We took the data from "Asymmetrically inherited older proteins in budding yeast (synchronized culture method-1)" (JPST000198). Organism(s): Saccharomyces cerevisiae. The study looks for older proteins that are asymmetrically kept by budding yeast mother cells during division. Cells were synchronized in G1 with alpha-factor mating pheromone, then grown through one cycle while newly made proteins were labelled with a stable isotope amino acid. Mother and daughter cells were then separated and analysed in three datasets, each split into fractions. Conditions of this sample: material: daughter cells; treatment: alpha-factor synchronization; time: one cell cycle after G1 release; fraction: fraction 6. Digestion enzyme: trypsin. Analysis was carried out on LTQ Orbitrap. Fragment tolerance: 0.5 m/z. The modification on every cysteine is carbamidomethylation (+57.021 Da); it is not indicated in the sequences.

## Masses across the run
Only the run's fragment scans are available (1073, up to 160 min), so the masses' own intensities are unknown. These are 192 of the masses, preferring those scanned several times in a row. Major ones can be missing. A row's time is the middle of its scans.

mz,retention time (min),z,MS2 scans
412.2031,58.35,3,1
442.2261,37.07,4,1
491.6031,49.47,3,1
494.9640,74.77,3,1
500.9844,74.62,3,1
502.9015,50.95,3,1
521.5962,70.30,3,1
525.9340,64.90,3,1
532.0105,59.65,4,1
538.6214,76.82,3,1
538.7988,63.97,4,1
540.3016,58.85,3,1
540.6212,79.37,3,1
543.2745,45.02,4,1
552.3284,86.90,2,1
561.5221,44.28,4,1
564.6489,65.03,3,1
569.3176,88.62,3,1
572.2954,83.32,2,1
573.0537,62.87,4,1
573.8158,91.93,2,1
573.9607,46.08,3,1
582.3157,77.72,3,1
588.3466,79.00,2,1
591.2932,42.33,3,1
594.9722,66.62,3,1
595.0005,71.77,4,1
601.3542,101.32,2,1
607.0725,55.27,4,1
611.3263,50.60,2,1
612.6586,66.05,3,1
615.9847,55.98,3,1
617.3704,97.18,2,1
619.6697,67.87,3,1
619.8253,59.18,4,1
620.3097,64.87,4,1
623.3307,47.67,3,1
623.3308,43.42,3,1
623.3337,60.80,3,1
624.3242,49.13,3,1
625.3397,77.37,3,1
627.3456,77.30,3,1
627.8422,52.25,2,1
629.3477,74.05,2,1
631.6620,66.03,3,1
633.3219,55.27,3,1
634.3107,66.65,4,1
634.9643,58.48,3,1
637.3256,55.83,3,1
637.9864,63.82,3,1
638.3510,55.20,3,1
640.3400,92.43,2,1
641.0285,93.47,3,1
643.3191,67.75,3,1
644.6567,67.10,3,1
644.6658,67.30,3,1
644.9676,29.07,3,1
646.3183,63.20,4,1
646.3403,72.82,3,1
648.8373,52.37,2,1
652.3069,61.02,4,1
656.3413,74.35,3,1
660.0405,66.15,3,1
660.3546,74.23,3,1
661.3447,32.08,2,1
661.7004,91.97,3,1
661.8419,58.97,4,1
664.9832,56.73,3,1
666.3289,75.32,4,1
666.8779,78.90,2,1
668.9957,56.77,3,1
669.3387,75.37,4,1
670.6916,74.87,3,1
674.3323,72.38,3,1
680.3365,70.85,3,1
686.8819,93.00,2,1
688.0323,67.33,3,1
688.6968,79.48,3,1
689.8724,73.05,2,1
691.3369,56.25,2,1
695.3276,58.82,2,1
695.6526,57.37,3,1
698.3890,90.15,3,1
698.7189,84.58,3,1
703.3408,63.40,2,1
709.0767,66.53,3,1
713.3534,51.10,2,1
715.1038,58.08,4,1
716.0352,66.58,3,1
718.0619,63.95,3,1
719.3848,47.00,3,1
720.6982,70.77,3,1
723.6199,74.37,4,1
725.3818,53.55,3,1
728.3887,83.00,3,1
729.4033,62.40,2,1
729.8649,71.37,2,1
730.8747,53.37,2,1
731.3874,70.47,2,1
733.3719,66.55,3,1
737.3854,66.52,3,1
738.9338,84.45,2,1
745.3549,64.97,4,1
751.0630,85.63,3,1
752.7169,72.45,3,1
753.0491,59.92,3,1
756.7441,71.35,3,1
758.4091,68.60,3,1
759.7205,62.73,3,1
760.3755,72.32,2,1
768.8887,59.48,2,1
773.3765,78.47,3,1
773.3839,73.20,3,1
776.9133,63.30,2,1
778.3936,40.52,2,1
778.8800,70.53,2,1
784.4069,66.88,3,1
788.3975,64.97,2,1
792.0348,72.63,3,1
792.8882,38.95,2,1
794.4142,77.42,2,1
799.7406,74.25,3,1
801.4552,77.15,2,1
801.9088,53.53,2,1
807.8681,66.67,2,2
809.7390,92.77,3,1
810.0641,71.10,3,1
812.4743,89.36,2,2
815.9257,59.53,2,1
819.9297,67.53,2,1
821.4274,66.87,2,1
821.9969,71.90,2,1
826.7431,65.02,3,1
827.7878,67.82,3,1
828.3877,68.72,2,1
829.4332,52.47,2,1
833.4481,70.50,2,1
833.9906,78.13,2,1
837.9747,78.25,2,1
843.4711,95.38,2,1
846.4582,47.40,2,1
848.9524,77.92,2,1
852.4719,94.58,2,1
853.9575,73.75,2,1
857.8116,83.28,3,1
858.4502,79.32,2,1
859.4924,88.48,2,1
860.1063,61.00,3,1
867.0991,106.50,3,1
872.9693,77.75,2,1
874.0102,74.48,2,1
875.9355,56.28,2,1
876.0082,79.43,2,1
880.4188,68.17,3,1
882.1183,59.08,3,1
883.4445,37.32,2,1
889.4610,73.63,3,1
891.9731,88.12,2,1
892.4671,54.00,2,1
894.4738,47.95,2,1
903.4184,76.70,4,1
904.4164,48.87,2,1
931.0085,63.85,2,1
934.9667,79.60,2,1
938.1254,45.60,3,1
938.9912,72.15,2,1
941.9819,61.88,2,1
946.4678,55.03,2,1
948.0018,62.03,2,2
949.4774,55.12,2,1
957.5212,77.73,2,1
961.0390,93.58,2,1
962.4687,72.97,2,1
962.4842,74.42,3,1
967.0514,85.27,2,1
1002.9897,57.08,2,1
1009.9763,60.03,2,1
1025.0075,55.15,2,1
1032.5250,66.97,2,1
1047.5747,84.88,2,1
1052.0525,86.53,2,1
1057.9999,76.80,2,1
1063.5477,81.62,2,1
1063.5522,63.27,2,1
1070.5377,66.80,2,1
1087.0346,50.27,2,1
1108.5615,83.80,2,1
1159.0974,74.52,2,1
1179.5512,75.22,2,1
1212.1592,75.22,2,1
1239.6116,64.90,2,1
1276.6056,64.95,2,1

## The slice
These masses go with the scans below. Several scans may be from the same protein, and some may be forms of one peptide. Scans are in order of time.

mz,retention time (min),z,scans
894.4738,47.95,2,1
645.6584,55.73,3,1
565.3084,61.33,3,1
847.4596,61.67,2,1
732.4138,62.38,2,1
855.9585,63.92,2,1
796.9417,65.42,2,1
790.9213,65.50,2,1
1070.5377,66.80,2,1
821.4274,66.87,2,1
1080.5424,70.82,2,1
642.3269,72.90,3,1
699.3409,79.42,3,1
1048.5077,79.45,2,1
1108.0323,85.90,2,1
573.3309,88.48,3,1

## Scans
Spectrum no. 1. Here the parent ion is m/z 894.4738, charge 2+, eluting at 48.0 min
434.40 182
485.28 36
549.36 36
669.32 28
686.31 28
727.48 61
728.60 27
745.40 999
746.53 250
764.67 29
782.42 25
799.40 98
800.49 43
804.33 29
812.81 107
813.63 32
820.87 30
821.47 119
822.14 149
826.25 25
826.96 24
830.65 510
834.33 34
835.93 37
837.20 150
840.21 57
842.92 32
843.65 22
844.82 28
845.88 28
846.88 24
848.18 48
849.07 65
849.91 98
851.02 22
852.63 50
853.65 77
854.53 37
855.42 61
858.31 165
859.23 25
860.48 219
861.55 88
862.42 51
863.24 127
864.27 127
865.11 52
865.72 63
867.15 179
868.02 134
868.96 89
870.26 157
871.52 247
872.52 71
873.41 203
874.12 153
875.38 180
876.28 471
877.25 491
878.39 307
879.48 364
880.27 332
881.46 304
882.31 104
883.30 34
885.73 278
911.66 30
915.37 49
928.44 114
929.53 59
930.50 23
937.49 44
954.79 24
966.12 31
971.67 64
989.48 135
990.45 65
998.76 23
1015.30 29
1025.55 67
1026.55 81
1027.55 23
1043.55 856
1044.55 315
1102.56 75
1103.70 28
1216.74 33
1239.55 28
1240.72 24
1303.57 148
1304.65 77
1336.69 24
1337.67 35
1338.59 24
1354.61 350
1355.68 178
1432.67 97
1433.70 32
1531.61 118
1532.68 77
First choice: KKVESNIEDPVDSSIK (99%)
Interpreted peaks:
* 745.40 = y7
* 1043.55 = b9
* 830.65 = y15^2+
* 1354.61 = b12
* 1044.55 = b9 M+1
* 885.73 = parent-H2O^2+
* 746.53 = y7 M+1
* 860.48 = y8
* 434.40 = y4
* 1355.68 = b12 M+1
* 1303.57 = y12
* 989.48 = y9
* 821.47 = b15^2+ or y15-H2O^2+
* 1531.61 = y14
* 928.44 = b8
* 799.40 = b7
* 1432.67 = y13
* 861.55 = y8 M+1
* 1026.55 = b9-NH3
* 1304.65 = y12 M+1
* 1532.68 = y14 M+1
* 1102.56 = y10
* 1025.55 = b9-H2O
* 990.45 = y9 M+1
* 727.48 = y7-H2O
* 929.53 = b8 M+1
* 800.49 = b7 M+1
* 485.28 = b4
* 549.36 = y5
* 1337.67 = b12-NH3
* 1216.74 = y11
* 1433.70 = y13 M+1
* 669.32 = b6-NH3
* 1103.70 = y10 M+1
* 686.31 = b6
* 728.60 = y7-H2O M+1
* 782.42 = b7-NH3
* 1336.69 = b12-H2O
* 1338.59 = b12-NH3 M+1
* 1027.55 = b9-NH3 M+1

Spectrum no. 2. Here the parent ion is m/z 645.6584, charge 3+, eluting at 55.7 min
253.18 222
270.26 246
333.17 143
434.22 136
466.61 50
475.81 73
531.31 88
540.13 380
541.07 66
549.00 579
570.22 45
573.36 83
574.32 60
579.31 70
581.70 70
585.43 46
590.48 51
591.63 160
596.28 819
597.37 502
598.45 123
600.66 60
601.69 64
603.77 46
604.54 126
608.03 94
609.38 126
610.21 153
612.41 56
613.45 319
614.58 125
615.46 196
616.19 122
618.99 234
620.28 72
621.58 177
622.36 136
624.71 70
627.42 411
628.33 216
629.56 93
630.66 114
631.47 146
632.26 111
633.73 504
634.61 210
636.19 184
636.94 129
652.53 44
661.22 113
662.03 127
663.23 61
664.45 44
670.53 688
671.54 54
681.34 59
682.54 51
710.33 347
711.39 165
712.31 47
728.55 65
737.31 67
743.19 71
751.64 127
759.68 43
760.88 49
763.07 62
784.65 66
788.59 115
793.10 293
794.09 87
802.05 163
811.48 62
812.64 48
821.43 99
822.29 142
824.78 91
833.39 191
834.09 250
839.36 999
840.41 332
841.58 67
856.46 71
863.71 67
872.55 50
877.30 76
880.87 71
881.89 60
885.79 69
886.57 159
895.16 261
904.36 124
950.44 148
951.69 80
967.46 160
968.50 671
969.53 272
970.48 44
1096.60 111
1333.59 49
First choice: LRPNDNEKEELYTWK (99%)
Interpreted peaks:
* 839.36 = y6 or b7
* 596.28 = b5
* 670.53 = y10^2+
* 968.50 = y7
* 549.00 = y8^2+ or b9^2+
* 710.33 = y5 or b6
* 613.45 = y9^2+ or b10^2+
* 793.10 = b13-H2O^2+
* 969.53 = y7 M+1
* 895.16 = b14^2+
* 270.26 = b2
* 253.18 = b2-NH3
* 833.39 = y13^2+
* 802.05 = b13^2+
* 967.46 = b8
* 950.44 = y7-H2O or b8-NH3
* 333.17 = y2
* 434.22 = y3
* 751.64 = b12^2+
* 1096.60 = y8 or b9
* 608.03 = y14^3+

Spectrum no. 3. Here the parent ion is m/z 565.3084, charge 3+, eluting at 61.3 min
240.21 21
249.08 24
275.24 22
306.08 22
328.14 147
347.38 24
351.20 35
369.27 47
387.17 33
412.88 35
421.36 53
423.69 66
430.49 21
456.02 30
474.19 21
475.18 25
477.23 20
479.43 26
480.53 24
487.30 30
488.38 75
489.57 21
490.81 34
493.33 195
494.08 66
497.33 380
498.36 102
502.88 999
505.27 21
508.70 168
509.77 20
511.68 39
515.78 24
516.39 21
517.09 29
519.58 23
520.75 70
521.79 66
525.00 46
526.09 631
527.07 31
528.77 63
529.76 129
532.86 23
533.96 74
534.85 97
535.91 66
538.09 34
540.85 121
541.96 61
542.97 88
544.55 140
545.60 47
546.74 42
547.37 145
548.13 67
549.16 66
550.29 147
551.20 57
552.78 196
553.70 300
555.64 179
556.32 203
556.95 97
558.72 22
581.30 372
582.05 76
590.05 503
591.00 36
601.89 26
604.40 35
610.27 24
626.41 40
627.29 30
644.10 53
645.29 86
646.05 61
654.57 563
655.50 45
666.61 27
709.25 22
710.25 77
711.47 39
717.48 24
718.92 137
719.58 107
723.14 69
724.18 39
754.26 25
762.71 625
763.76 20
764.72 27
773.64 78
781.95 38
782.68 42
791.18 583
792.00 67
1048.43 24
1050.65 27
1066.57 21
First choice: LGSEEQPEITIPKPR (99%)
Interpreted peaks:
* 526.09 = y9^2+
* 762.71 = y13^2+
* 791.18 = y14^2+
* 654.57 = y11^2+
* 590.05 = y10^2+
* 497.33 = y4
* 508.70 = y13^3+
* 718.92 = y12^2+
* 498.36 = y4 M+1
* 542.97 = b10^2+
* 645.29 = y11-H2O^2+
* 387.17 = b4
* 1050.65 = y9

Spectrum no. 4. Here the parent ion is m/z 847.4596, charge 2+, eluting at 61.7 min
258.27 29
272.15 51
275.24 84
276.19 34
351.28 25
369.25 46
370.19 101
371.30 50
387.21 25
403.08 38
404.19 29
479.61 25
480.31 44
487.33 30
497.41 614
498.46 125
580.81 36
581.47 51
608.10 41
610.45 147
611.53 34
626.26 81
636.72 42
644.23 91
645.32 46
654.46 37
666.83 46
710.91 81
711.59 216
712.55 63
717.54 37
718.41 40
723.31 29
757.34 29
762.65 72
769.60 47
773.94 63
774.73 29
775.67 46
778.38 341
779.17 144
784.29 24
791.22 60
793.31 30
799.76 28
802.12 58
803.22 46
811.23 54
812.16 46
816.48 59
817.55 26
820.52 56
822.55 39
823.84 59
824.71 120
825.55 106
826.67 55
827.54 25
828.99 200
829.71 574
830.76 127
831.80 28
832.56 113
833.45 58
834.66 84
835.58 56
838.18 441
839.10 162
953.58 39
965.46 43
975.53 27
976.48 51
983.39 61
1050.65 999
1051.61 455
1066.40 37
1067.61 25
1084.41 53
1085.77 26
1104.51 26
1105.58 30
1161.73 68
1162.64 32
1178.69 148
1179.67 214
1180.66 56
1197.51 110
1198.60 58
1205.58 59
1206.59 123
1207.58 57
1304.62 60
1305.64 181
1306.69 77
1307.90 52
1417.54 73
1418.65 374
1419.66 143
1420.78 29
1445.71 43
The same neutral mass as scan 3, at another charge and at about the same time. Recurring here: that scan's b4, y4 and y9.
First choice: LGSEEQPEITIPKPR (99%)
Interpreted peaks:
* 1050.65 = y9
* 497.41 = y4
* 1051.61 = y9 M+1
* 838.18 = parent-H2O^2+
* 711.59 = y6
* 1179.67 = b11-H2O
* 1178.69 = y10
* 610.45 = y5
* 498.46 = y4 M+1
* 824.71 = y7
* 1197.51 = b11
* 370.19 = b4-NH3
* 644.23 = b6
* 626.26 = b6-H2O
* 1161.73 = y10-NH3
* 712.55 = y6 M+1
* 983.39 = b9
* 1198.60 = b11 M+1
* 1084.41 = b10
* 272.15 = y2
* 645.32 = b6 M+1
* 369.25 = b4-H2O
* 480.31 = y4-NH3
* 965.46 = b9-H2O
* 953.58 = y8
* 611.53 = y5 M+1
* 1162.64 = y10-NH3 M+1
* 723.31 = b7-H2O
* 258.27 = b3
* 387.21 = b4

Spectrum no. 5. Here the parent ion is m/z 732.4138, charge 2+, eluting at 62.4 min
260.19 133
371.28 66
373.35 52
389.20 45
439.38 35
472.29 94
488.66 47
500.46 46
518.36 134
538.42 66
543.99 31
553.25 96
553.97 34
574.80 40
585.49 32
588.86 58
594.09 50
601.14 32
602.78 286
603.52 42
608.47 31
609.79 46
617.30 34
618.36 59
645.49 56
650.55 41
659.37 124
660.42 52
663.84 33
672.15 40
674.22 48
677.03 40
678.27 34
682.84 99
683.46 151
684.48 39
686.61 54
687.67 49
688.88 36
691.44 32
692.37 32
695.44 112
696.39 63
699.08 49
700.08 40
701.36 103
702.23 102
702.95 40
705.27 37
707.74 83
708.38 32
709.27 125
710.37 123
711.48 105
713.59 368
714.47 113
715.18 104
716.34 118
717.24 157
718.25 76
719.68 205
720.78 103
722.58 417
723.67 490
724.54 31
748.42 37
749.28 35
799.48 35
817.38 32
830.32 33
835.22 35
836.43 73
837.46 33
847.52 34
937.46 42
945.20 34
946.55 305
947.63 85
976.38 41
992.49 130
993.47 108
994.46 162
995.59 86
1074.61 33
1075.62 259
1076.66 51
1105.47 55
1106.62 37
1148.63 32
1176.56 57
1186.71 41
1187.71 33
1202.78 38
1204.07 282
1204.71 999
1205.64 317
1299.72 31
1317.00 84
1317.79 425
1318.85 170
First choice: not identified

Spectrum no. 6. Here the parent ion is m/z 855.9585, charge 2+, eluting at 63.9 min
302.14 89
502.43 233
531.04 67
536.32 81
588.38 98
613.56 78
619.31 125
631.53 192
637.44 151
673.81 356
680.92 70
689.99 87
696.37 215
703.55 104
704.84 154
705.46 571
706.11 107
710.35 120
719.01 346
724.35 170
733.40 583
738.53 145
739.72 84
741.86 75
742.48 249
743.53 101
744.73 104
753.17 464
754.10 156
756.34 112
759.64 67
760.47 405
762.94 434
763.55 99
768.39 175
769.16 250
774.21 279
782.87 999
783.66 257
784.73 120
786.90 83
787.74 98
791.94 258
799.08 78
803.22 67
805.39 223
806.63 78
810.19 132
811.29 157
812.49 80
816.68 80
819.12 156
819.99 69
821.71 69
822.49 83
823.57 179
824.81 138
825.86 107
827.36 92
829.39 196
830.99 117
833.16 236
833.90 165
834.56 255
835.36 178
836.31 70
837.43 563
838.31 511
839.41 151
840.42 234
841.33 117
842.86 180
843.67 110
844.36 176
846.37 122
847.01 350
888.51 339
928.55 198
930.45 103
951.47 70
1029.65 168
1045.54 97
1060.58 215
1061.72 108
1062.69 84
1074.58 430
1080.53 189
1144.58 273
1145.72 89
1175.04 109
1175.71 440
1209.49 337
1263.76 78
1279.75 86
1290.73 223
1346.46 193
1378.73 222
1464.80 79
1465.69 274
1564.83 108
First choice: SVDLDTWK[Label:13C(6)]EEHLVK[Label:13C(6)] (99%)
Interpreted peaks:
* 705.46 = y11^2+
* 762.94 = y12^2+
* 760.47 = y6
* 673.81 = b11^2+
* 847.01 = parent-H2O^2+
* 1209.49 = b10
* 742.48 = y6-H2O
* 502.43 = y4
* 1346.46 = b11
* 631.53 = y5
* 1080.53 = b9 or y8
* 743.53 = y6-H2O M+1
* 302.14 = b3
* 951.47 = b8

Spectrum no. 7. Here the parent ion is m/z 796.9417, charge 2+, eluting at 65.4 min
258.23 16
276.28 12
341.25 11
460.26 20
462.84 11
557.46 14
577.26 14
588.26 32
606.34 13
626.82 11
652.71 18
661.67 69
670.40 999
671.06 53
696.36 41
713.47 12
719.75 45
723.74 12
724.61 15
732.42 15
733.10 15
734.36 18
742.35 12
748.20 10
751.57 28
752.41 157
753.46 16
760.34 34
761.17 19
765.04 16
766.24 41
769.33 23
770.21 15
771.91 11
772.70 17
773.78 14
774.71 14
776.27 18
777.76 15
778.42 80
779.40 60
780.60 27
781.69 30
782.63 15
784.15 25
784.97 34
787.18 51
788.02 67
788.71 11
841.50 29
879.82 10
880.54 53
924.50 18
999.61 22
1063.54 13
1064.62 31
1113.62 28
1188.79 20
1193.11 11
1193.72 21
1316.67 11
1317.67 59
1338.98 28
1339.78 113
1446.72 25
First choice: GPVPENLK[Label:13C(6)]PLMEEK[Label:13C(6)] (75%)
Interpreted peaks:
* 670.40 = y11^2+
* 752.41 = y6
* 1339.78 = y11
* 788.02 = parent-H2O^2+
* 841.50 = b8
* 1113.62 = y9
* 999.61 = y8
* 753.46 = y6 M+1

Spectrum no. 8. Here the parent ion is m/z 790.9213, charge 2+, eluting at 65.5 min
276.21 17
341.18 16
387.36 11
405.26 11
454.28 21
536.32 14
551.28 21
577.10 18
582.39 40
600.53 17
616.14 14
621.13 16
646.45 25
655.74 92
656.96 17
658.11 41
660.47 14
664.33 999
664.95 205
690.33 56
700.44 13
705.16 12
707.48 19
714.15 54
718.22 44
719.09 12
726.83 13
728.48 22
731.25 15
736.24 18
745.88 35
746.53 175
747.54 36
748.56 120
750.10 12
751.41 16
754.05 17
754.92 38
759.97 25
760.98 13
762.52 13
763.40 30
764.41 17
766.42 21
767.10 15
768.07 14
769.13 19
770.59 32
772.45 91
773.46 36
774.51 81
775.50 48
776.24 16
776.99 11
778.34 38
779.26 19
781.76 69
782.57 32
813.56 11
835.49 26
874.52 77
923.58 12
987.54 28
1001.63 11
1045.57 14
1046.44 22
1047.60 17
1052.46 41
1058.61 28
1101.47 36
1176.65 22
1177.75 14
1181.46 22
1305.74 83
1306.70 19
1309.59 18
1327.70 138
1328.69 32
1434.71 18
First choice: GPVPENLKPLMEEK (99%)
Interpreted peaks:
* 664.33 = y11^2+
* 746.53 = y6
* 1327.70 = y11
* 655.74 = y11-H2O^2+ or y11-NH3^2+
* 1305.74 = b12
* 874.52 = y7
* 690.33 = b7-NH3
* 714.15 = y12^2+
* 1101.47 = y9
* 747.54 = y6 M+1
* 1328.69 = y11 M+1
* 987.54 = y8
* 835.49 = b8
* 728.48 = y6-H2O
* 1176.65 = b11
* 551.28 = y9^2+
* 1306.70 = b12 M+1
* 1177.75 = b11 M+1

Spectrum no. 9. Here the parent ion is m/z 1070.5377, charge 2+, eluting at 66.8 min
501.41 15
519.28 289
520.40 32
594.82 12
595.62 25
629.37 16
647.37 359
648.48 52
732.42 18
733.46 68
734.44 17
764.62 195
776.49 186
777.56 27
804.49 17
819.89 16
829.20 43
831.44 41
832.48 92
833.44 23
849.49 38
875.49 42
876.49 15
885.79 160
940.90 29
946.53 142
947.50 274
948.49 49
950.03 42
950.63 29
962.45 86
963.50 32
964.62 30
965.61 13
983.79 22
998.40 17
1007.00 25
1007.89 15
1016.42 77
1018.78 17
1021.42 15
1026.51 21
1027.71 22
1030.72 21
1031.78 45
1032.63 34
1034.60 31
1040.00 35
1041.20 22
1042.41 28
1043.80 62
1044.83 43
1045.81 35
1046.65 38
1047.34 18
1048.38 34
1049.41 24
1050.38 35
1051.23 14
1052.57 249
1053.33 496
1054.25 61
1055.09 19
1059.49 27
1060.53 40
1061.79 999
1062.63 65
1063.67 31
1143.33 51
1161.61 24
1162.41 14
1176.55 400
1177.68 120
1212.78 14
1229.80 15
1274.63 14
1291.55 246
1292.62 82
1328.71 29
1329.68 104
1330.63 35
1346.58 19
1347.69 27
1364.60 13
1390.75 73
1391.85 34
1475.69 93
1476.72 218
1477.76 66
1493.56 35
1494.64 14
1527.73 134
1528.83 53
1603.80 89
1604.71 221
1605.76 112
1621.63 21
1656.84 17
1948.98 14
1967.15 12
First choice: QIELEHVDITSVEKPSCR (99%)
Interpreted peaks:
* 1061.79 = parent-H2O^2+
* 1176.55 = y10
* 647.37 = y5
* 519.28 = y4
* 947.50 = b8-NH3
* 1291.55 = y11
* 1604.71 = b14-NH3
* 1476.72 = b13-NH3
* 764.62 = y13^2+
* 776.49 = y6
* 885.79 = y15^2+
* 946.53 = b8-H2O
* 1527.73 = y13
* 1177.68 = y10 M+1
* 1605.76 = b14-NH3 M+1
* 1475.69 = b13-H2O
* 832.48 = b7-NH3
* 1603.80 = b14-H2O
* 962.45 = y8
* 1292.62 = y11 M+1
* 1390.75 = y12
* 733.46 = b6-NH3
* 1477.76 = b13-NH3 M+1
* 1528.83 = y13 M+1
* 648.48 = y5 M+1
* 948.49 = b8-NH3 M+1
* 875.49 = y7
* 950.03 = y16^2+
* 831.44 = b7-H2O
* 1060.53 = b9-NH3
* 849.49 = b7
* 1391.85 = y12 M+1
* 963.50 = y8 M+1
* 520.40 = y4 M+1
* 1347.69 = b12-NH3
* 777.56 = y6 M+1
* 1059.49 = b9-H2O
* 1161.61 = b10-NH3
* 833.44 = b7-NH3 M+1
* 732.42 = b6-H2O
* 734.44 = b6-NH3 M+1
* 876.49 = y7 M+1
* 1948.98 = b17-NH3

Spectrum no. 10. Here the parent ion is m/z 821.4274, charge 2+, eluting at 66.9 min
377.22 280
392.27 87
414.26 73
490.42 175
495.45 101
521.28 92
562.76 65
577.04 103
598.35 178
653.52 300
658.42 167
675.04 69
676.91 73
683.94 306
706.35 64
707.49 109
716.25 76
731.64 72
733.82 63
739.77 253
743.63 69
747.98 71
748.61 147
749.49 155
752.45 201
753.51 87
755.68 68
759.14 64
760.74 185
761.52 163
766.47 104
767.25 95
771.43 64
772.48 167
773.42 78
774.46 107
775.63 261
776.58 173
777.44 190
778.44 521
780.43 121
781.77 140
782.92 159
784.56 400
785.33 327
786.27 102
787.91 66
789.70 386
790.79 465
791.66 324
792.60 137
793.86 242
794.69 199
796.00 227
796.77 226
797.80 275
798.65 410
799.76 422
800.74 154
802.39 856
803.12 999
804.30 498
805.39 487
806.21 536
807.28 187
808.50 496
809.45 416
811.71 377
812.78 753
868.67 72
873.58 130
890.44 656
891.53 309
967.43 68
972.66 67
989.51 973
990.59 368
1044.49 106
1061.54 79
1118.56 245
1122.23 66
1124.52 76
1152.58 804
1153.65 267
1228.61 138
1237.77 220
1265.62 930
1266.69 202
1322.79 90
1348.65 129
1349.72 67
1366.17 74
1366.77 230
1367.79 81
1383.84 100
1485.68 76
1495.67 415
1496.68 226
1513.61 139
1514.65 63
First choice: RQEAIYEVYITEK (99%)
Interpreted peaks:
* 989.51 = b8
* 1265.62 = b10
* 1152.58 = b9
* 812.78 = parent-H2O^2+
* 890.44 = b7
* 1495.67 = b12
* 990.59 = b8 M+1
* 891.53 = b7 M+1
* 683.94 = b11^2+
* 377.22 = y3
* 1153.65 = b9 M+1
* 1366.77 = b11
* 1496.68 = b12 M+1
* 1266.69 = b10 M+1
* 752.45 = y6
* 598.35 = b5
* 490.42 = y4
* 1228.61 = y10
* 1348.65 = b11-H2O
* 1044.49 = y8
* 495.45 = b8^2+
* 753.51 = y6 M+1
* 1367.79 = b11 M+1
* 1124.52 = a9
* 1485.68 = y12
* 414.26 = b3

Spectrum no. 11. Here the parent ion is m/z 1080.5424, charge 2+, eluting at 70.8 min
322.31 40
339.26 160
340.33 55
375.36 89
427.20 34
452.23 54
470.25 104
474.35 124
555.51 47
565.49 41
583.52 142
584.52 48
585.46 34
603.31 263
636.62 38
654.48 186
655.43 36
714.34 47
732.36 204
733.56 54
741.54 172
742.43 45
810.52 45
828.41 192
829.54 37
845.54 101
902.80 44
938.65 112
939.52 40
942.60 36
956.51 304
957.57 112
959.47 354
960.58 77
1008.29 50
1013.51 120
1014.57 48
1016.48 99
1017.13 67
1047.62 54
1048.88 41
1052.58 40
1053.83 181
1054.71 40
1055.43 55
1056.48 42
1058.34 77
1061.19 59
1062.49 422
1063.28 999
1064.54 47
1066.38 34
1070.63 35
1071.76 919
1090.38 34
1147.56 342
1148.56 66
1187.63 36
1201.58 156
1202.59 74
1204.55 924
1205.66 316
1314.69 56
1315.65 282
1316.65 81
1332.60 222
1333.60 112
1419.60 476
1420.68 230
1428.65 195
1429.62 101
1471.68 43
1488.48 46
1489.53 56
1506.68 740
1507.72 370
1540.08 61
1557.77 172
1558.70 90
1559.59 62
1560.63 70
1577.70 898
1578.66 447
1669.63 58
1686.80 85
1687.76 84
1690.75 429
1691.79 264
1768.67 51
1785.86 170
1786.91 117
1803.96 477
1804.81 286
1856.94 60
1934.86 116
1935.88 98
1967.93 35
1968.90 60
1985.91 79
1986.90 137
First choice: KPMIIASSQGGMNIEEVAER (99%)
Interpreted peaks:
* 1204.55 = y11
* 1071.76 = parent-H2O^2+
* 1577.70 = y15
* 1506.68 = y14
* 1803.96 = y17
* 1419.60 = y13
* 1578.66 = y15 M+1
* 1690.75 = y16
* 1507.72 = y14 M+1
* 959.47 = y8
* 1147.56 = y10
* 1205.66 = y11 M+1
* 956.51 = b9
* 1804.81 = y17 M+1
* 1315.65 = b13
* 1691.79 = y16 M+1
* 603.31 = y5
* 1420.68 = y13 M+1
* 1332.60 = y12
* 732.36 = y6
* 1428.65 = b14
* 828.41 = b8
* 654.48 = b6
* 741.54 = b7
* 1557.77 = b15
* 1785.86 = b17
* 339.26 = b3-H2O
* 1201.58 = b12
* 583.52 = b5
* 474.35 = y4
* 1013.51 = b10
* 1786.91 = b17 M+1
* 1934.86 = y18
* 957.57 = b9 M+1
* 1333.60 = y12 M+1
* 938.65 = b9-H2O
* 470.25 = b4
* 1429.62 = b14 M+1
* 845.54 = y7
* 1016.48 = y19^2+
* 1935.88 = y18 M+1
* 1558.70 = b15 M+1
* 375.36 = y3
* 1686.80 = b16
* 1687.76 = b16 M+1
* 1316.65 = b13 M+1
* 1985.91 = b19
* 960.58 = y8 M+1
* 1202.59 = b12 M+1
* 1560.63 = y15-NH3
* 1148.56 = y10 M+1
* 1856.94 = b18
* 1968.90 = b19-NH3
* 1314.69 = y12-H2O
* 733.56 = y6 M+1
* 452.23 = b4-H2O
* 1014.57 = b10 M+1
* 584.52 = b5 M+1
* 714.34 = y6-H2O
* 555.51 = a5
* 810.52 = b8-H2O
* 742.43 = b7 M+1
* 1052.58 = b11-H2O
* 829.54 = b8 M+1
* 1187.63 = y11-NH3
* 655.43 = b6 M+1
* 1070.63 = b11
* 1967.93 = b19-H2O
* 1090.38 = y9

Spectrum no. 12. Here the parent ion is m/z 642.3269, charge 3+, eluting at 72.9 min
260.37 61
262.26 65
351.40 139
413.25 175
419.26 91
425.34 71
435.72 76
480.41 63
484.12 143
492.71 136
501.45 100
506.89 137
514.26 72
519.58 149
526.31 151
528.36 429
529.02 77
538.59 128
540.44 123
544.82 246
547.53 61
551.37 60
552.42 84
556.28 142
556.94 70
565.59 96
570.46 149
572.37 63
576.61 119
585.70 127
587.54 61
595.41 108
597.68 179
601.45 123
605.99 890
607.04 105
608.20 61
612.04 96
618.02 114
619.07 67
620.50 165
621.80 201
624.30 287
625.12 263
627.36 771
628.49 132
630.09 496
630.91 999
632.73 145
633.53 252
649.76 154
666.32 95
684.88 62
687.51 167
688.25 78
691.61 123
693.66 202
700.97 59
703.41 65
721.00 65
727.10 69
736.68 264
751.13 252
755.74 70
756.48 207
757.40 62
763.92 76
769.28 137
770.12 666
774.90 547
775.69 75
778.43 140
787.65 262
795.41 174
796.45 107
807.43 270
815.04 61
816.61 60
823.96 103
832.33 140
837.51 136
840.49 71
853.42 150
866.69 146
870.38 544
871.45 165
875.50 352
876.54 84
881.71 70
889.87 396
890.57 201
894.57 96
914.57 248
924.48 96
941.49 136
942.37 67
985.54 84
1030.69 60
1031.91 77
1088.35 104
First choice: KQGVLPLTFANESDYDK (99%)
Interpreted peaks:
* 627.36 = y5
* 870.38 = y7
* 528.36 = b10^2+
* 889.87 = b16^2+
* 736.68 = b7
* 751.13 = b14^2+
* 544.82 = y9^2+
* 756.48 = y6
* 693.66 = b13^2+
* 413.25 = b4
* 871.45 = y7 M+1
* 526.31 = b5
* 853.42 = y7-NH3
* 837.51 = b8
* 941.49 = y8
* 628.49 = y5 M+1
* 585.70 = b11^2+
* 540.44 = y4
* 595.41 = y10^2+ or a6
* 419.26 = b8^2+
* 435.72 = y7^2+
* 425.34 = y3
* 942.37 = y8 M+1
* 262.26 = y2
* 757.40 = y6 M+1

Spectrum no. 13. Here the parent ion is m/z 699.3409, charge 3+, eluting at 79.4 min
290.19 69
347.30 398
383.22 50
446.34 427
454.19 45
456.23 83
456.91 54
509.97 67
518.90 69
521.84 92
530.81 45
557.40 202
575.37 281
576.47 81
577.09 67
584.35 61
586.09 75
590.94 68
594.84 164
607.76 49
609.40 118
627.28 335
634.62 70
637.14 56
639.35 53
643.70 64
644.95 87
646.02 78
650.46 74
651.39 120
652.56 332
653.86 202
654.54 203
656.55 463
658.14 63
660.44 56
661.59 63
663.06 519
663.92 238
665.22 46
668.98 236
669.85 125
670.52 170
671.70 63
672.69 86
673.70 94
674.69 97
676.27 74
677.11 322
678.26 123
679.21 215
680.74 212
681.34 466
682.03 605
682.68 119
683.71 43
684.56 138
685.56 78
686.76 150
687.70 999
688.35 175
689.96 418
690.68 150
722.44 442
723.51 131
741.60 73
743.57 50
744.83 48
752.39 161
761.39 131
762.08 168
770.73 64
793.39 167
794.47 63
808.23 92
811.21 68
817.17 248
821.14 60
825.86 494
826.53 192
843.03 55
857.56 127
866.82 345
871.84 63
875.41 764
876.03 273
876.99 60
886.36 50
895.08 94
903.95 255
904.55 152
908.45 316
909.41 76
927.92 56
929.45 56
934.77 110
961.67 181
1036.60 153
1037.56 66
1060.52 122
First choice: KGSQGVIASTMQDAFEVGDR (99%)
Interpreted peaks:
* 687.70 = b14^2+
* 875.41 = b17^2+
* 825.86 = b16^2+
* 722.44 = y6
* 446.34 = y4
* 347.30 = y3
* 652.56 = b13^2+
* 908.45 = y8
* 575.37 = y5
* 557.40 = b6
* 961.67 = b19^2+
* 670.52 = b7
* 793.39 = y7
* 594.84 = b12^2+
* 1036.60 = y9
* 761.39 = b15^2+ or y14-H2O^2+
* 895.08 = b18-H2O^2+
* 521.84 = b11-H2O^2+
* 576.47 = y5 M+1
* 909.41 = y8 M+1
* 741.60 = b8
* 290.19 = y2
* 1037.56 = y9 M+1
* 794.47 = y7 M+1
* 671.70 = b7 M+1
* 584.35 = y10^2+
* 530.81 = b11^2+

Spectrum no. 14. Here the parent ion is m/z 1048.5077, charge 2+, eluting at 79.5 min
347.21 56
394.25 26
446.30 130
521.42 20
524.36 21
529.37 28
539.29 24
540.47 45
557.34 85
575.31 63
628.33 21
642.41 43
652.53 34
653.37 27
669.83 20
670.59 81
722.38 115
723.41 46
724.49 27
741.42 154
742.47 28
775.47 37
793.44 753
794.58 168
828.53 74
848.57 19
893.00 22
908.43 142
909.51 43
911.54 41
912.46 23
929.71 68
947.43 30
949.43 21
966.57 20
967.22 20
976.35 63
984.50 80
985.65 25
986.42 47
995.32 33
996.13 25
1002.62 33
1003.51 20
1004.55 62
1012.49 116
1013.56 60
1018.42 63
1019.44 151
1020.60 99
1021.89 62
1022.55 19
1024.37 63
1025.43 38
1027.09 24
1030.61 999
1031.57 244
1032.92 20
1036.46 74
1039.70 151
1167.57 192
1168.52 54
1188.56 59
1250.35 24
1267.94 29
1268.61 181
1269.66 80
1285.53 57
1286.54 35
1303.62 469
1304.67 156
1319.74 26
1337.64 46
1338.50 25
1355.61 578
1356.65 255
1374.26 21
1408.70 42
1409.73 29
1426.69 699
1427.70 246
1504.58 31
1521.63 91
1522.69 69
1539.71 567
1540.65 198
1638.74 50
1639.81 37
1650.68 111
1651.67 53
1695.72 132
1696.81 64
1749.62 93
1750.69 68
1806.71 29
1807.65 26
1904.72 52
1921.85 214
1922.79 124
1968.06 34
Same neutral mass as scan 13, in a different charge state and at about the same time. The peaks in common include scan 13's b8, y3, y4, y5, y6, y7, y8 and y9.
First choice: KGSQGVIASTMQDAFEVGDR (99%)
Interpreted peaks:
* 793.44 = y7
* 1426.69 = y13
* 1355.61 = y12
* 1539.71 = y14
* 1303.62 = b13
* 1427.70 = y13 M+1
* 1921.85 = b19
* 1540.65 = y14 M+1
* 1167.57 = y10
* 1268.61 = y11
* 794.58 = y7 M+1
* 1304.67 = b13 M+1
* 741.42 = b8
* 1019.44 = y9-NH3
* 1039.70 = parent-H2O^2+
* 908.43 = y8
* 1695.72 = y16
* 446.30 = y4
* 1922.79 = b19 M+1
* 722.38 = y6
* 1650.68 = b16
* 1020.60 = y9-NH3 M+1
* 1521.63 = b15 or y14-H2O
* 557.34 = b6
* 670.59 = b7
* 984.50 = y19^2+
* 1269.66 = y11 M+1
* 828.53 = b9
* 1036.46 = y9
* 1696.81 = y16 M+1
* 575.31 = y5
* 1018.42 = y9-H2O
* 1188.56 = b12
* 347.21 = y3
* 1168.52 = y10 M+1
* 1651.67 = b16 M+1
* 1638.74 = y15
* 1337.64 = y12-H2O
* 642.41 = a7
* 909.51 = y8 M+1
* 1408.70 = y13-H2O
* 911.54 = b10-H2O
* 1639.81 = y15 M+1
* 775.47 = y7-H2O
* 1968.06 = y19
* 1409.73 = y13-H2O M+1
* 742.47 = b8 M+1
* 529.37 = a6
* 539.29 = b6-H2O

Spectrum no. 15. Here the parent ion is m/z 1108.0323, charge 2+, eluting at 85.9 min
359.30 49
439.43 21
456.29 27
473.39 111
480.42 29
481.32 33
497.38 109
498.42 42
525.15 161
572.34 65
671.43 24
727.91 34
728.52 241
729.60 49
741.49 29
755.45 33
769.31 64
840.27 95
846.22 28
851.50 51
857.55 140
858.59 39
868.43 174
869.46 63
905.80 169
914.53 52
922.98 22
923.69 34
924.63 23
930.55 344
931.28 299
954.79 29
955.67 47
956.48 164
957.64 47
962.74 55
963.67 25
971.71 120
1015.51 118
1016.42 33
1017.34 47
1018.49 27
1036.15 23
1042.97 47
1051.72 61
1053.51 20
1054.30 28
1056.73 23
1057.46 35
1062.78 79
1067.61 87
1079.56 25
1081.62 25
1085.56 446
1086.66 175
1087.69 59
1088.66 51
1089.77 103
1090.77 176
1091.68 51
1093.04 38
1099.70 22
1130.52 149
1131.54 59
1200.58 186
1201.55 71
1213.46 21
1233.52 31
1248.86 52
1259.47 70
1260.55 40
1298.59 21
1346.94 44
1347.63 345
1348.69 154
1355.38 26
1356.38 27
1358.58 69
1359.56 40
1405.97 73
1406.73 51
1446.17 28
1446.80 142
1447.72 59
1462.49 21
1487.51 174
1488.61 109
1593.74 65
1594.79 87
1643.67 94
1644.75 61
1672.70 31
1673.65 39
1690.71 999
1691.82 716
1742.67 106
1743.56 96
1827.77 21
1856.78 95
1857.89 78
First choice: ICNHPFVFDEVEGVVNPSR (99%)
Interpreted peaks:
* 1690.71 = y15
* 1691.82 = y15 M+1
* 1085.56 = y10
* 1347.63 = y12
* 728.52 = y7
* 1200.58 = y11
* 1086.66 = y10 M+1
* 868.43 = b7
* 1487.51 = b12
* 956.48 = y9
* 525.15 = b4
* 1348.69 = y12 M+1
* 1130.52 = b9
* 1446.80 = y13
* 857.55 = y8
* 971.71 = y17^2+
* 1015.51 = b8
* 473.39 = y4
* 1488.61 = b12 M+1
* 497.38 = a4
* 1742.67 = b15
* 1743.56 = b15 M+1
* 840.27 = a7 or y8-NH3
* 1856.78 = b16
* 1643.67 = b14
* 1067.61 = y10-H2O
* 1857.89 = b16 M+1
* 1201.55 = y11 M+1
* 1259.47 = b10
* 1358.58 = b11
* 572.34 = y5
* 1593.74 = y14
* 769.31 = b6
* 869.46 = b7 M+1
* 1644.75 = b14 M+1
* 1131.54 = b9 M+1
* 1447.72 = y13 M+1
* 914.53 = y16^2+
* 851.50 = b7-NH3
* 359.30 = y3
* 729.60 = y7 M+1
* 957.64 = y9 M+1
* 1359.56 = b11 M+1
* 1260.55 = b10 M+1
* 858.59 = y8 M+1
* 1016.42 = b8 M+1
* 741.49 = a6
* 456.29 = y4-NH3
* 671.43 = y6
* 1827.77 = y16

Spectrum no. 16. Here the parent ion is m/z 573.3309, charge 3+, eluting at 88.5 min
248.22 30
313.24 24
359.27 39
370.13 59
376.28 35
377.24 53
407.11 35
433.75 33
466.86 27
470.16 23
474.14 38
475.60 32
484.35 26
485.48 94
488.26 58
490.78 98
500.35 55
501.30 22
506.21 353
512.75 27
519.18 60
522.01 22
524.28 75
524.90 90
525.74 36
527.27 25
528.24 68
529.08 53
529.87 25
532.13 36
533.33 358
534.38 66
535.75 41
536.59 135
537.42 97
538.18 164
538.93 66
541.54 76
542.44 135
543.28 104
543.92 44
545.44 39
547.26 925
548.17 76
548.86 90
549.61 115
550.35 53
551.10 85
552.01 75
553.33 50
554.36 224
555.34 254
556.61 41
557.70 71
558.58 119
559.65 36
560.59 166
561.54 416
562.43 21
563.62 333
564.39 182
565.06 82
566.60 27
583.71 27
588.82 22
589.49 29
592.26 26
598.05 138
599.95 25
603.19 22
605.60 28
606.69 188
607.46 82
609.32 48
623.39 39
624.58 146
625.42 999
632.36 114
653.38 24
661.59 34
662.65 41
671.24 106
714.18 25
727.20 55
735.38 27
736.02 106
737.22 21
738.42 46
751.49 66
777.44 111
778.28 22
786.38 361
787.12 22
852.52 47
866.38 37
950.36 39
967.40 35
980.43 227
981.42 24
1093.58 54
First choice: unidentified

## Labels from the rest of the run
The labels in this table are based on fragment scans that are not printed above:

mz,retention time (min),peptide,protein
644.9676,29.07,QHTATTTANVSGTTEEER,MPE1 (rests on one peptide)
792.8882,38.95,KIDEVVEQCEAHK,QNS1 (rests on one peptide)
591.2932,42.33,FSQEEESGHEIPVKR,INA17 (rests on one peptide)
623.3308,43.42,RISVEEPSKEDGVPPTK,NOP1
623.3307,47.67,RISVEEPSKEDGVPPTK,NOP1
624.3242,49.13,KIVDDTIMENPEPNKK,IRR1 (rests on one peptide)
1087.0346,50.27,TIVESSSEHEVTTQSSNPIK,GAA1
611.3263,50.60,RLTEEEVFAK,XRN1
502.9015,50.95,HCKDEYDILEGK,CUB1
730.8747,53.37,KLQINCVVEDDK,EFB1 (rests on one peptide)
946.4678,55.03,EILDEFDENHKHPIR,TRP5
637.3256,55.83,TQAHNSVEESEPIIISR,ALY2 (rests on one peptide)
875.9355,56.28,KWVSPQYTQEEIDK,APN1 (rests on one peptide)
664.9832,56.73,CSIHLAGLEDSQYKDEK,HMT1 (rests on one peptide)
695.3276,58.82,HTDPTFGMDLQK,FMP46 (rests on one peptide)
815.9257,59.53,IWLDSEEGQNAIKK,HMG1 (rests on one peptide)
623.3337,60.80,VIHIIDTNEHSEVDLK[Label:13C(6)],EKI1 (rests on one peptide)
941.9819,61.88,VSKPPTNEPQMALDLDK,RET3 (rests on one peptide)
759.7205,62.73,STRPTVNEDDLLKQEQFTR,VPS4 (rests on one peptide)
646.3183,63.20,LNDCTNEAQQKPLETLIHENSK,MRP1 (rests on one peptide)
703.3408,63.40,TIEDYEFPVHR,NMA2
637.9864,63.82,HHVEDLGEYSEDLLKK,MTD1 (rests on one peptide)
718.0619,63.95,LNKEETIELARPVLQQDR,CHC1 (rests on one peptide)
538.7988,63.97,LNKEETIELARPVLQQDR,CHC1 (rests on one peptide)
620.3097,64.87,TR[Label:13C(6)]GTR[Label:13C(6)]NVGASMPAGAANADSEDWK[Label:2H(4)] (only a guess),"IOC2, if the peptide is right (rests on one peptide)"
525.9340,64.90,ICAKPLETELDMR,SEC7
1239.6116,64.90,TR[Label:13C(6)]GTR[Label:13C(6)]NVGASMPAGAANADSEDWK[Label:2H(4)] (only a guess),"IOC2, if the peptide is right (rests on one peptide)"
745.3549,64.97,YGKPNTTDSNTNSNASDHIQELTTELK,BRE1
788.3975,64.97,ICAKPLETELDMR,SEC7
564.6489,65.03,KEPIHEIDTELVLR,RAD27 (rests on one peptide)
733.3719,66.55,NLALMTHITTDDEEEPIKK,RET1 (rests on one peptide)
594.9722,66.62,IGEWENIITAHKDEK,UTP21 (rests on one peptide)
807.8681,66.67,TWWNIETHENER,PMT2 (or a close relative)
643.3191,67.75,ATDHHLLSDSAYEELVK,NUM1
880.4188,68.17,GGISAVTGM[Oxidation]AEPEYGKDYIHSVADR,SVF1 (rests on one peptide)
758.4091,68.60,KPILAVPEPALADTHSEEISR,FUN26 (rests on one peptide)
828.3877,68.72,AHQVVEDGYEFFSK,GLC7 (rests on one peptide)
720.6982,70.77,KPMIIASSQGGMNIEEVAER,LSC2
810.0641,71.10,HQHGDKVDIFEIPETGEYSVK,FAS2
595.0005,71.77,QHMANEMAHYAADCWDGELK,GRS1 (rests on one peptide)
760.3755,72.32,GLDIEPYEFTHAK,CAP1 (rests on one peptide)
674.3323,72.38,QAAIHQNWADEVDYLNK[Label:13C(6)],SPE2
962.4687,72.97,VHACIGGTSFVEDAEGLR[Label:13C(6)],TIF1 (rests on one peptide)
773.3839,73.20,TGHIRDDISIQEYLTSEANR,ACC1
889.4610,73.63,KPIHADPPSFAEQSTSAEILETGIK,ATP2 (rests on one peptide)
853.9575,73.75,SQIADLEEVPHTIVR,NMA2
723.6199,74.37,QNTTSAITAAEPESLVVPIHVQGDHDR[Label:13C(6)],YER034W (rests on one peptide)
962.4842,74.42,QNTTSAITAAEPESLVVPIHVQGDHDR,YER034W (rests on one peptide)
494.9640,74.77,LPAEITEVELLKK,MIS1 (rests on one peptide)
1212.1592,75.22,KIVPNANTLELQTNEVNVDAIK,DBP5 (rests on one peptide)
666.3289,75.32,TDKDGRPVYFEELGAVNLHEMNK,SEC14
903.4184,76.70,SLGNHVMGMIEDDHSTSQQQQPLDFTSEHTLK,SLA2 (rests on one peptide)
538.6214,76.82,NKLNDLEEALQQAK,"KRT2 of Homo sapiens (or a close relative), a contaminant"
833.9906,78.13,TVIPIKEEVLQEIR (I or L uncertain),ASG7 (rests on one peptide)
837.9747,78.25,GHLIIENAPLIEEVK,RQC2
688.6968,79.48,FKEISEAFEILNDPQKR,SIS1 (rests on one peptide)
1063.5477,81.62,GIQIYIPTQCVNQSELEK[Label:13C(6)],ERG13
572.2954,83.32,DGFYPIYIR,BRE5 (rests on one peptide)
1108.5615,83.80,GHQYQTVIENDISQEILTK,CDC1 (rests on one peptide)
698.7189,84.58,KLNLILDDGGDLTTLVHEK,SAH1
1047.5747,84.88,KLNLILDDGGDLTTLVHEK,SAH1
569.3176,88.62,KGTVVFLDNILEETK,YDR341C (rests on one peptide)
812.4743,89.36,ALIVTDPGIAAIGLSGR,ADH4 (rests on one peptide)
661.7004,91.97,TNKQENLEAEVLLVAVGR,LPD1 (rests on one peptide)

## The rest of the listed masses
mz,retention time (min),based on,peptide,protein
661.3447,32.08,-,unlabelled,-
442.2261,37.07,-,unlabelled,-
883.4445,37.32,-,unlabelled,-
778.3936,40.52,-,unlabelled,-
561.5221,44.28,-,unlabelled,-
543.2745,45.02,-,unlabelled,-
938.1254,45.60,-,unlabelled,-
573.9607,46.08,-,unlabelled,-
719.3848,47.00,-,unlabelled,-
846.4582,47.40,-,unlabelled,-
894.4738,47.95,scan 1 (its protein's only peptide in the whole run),KKVESNIEDPVDSSIK,RRP5 (rests on one peptide)
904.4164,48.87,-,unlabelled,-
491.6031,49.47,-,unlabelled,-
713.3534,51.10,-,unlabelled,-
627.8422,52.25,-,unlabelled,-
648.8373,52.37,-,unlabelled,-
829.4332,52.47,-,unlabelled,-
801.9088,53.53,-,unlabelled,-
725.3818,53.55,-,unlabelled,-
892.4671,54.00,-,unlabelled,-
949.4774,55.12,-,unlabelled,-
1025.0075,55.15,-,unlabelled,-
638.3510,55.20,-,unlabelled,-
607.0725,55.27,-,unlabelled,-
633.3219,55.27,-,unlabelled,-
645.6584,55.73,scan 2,LRPNDNEKEELYTWK,OSH2
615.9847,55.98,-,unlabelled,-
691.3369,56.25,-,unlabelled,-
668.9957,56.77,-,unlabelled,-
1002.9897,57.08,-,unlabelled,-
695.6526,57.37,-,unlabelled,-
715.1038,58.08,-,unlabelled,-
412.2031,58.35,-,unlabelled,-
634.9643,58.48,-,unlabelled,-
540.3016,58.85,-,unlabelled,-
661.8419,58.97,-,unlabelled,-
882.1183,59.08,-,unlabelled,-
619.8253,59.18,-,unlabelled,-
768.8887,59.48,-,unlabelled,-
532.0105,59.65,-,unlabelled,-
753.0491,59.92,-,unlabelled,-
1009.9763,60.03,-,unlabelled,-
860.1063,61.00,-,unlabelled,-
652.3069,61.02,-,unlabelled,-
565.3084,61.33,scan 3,LGSEEQPEITIPKPR,STH1
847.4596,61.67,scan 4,LGSEEQPEITIPKPR,STH1
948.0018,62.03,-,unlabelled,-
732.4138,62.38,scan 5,unlabelled,-
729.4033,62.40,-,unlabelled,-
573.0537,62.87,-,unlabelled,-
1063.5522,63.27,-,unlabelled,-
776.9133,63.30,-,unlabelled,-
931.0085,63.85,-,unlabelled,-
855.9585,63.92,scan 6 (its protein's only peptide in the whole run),SVDLDTWK[Label:13C(6)]EEHLVK[Label:13C(6)],AGE2 (rests on one peptide)
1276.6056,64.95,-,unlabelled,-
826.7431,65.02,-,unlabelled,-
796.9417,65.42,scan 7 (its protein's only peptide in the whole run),GPVPENLK[Label:13C(6)]PLMEEK[Label:13C(6)] (uncertain),"MEF1, if the peptide is right (rests on one peptide)"
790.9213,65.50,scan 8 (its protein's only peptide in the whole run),GPVPENLKPLMEEK,MEF1 (rests on one peptide)
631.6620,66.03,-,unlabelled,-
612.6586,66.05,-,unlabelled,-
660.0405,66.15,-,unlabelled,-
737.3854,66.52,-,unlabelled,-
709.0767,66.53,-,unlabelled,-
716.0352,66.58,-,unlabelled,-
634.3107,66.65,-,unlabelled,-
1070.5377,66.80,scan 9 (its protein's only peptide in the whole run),QIELEHVDITSVEKPSCR,KEL3 (rests on one peptide)
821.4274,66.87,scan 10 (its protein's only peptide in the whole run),RQEAIYEVYITEK,ROM2 (rests on one peptide)
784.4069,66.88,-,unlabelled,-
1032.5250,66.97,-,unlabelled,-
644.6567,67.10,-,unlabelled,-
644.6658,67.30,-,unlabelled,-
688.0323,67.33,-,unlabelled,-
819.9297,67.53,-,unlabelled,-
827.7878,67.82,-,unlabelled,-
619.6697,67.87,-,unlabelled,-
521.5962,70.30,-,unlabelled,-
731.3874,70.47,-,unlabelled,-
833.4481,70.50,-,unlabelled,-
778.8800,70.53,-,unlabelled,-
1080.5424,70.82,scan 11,KPMIIASSQGGMNIEEVAER,LSC2
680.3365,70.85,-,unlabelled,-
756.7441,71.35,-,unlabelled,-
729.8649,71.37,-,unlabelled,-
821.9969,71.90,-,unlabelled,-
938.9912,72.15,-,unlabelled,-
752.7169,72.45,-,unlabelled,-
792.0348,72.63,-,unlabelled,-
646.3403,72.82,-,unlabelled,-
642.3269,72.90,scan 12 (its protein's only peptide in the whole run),KQGVLPLTFANESDYDK,ACO2 (rests on one peptide)
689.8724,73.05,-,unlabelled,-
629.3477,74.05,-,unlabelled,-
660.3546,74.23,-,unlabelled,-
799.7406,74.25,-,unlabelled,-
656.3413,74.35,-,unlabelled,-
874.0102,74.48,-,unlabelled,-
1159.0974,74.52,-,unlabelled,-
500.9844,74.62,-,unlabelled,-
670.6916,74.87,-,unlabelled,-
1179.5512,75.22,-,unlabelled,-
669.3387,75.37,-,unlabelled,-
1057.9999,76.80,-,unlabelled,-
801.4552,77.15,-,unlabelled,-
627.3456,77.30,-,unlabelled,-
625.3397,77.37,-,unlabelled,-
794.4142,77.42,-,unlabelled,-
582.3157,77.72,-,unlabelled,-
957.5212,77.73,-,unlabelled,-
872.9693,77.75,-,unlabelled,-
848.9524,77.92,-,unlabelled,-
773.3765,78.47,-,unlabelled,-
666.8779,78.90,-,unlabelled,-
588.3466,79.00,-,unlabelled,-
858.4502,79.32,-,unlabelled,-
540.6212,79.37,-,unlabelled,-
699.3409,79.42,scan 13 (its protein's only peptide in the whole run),KGSQGVIASTMQDAFEVGDR,ARH1 (rests on one peptide)
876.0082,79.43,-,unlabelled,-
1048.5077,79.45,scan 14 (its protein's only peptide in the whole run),KGSQGVIASTMQDAFEVGDR,ARH1 (rests on one peptide)
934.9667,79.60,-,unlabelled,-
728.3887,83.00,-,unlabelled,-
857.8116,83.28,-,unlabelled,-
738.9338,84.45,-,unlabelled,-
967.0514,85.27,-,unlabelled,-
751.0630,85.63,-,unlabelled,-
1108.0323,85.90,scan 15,ICNHPFVFDEVEGVVNPSR,STH1
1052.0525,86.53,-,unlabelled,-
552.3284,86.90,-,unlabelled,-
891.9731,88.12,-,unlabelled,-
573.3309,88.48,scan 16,unlabelled,-
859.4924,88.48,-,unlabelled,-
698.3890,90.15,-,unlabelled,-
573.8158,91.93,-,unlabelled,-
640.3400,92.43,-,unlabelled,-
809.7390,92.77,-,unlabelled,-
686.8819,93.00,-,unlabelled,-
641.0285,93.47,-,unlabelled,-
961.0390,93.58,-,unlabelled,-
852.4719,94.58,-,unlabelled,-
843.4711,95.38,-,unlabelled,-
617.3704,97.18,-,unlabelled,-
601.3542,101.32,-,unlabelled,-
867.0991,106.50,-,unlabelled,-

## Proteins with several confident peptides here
- Scans 3, 4 and 15: 2 peptides of Nuclear protein STH1/NPS1 (STH1, P32597). These scans cover residues 36-50 and 762-780 of its 1359 residues.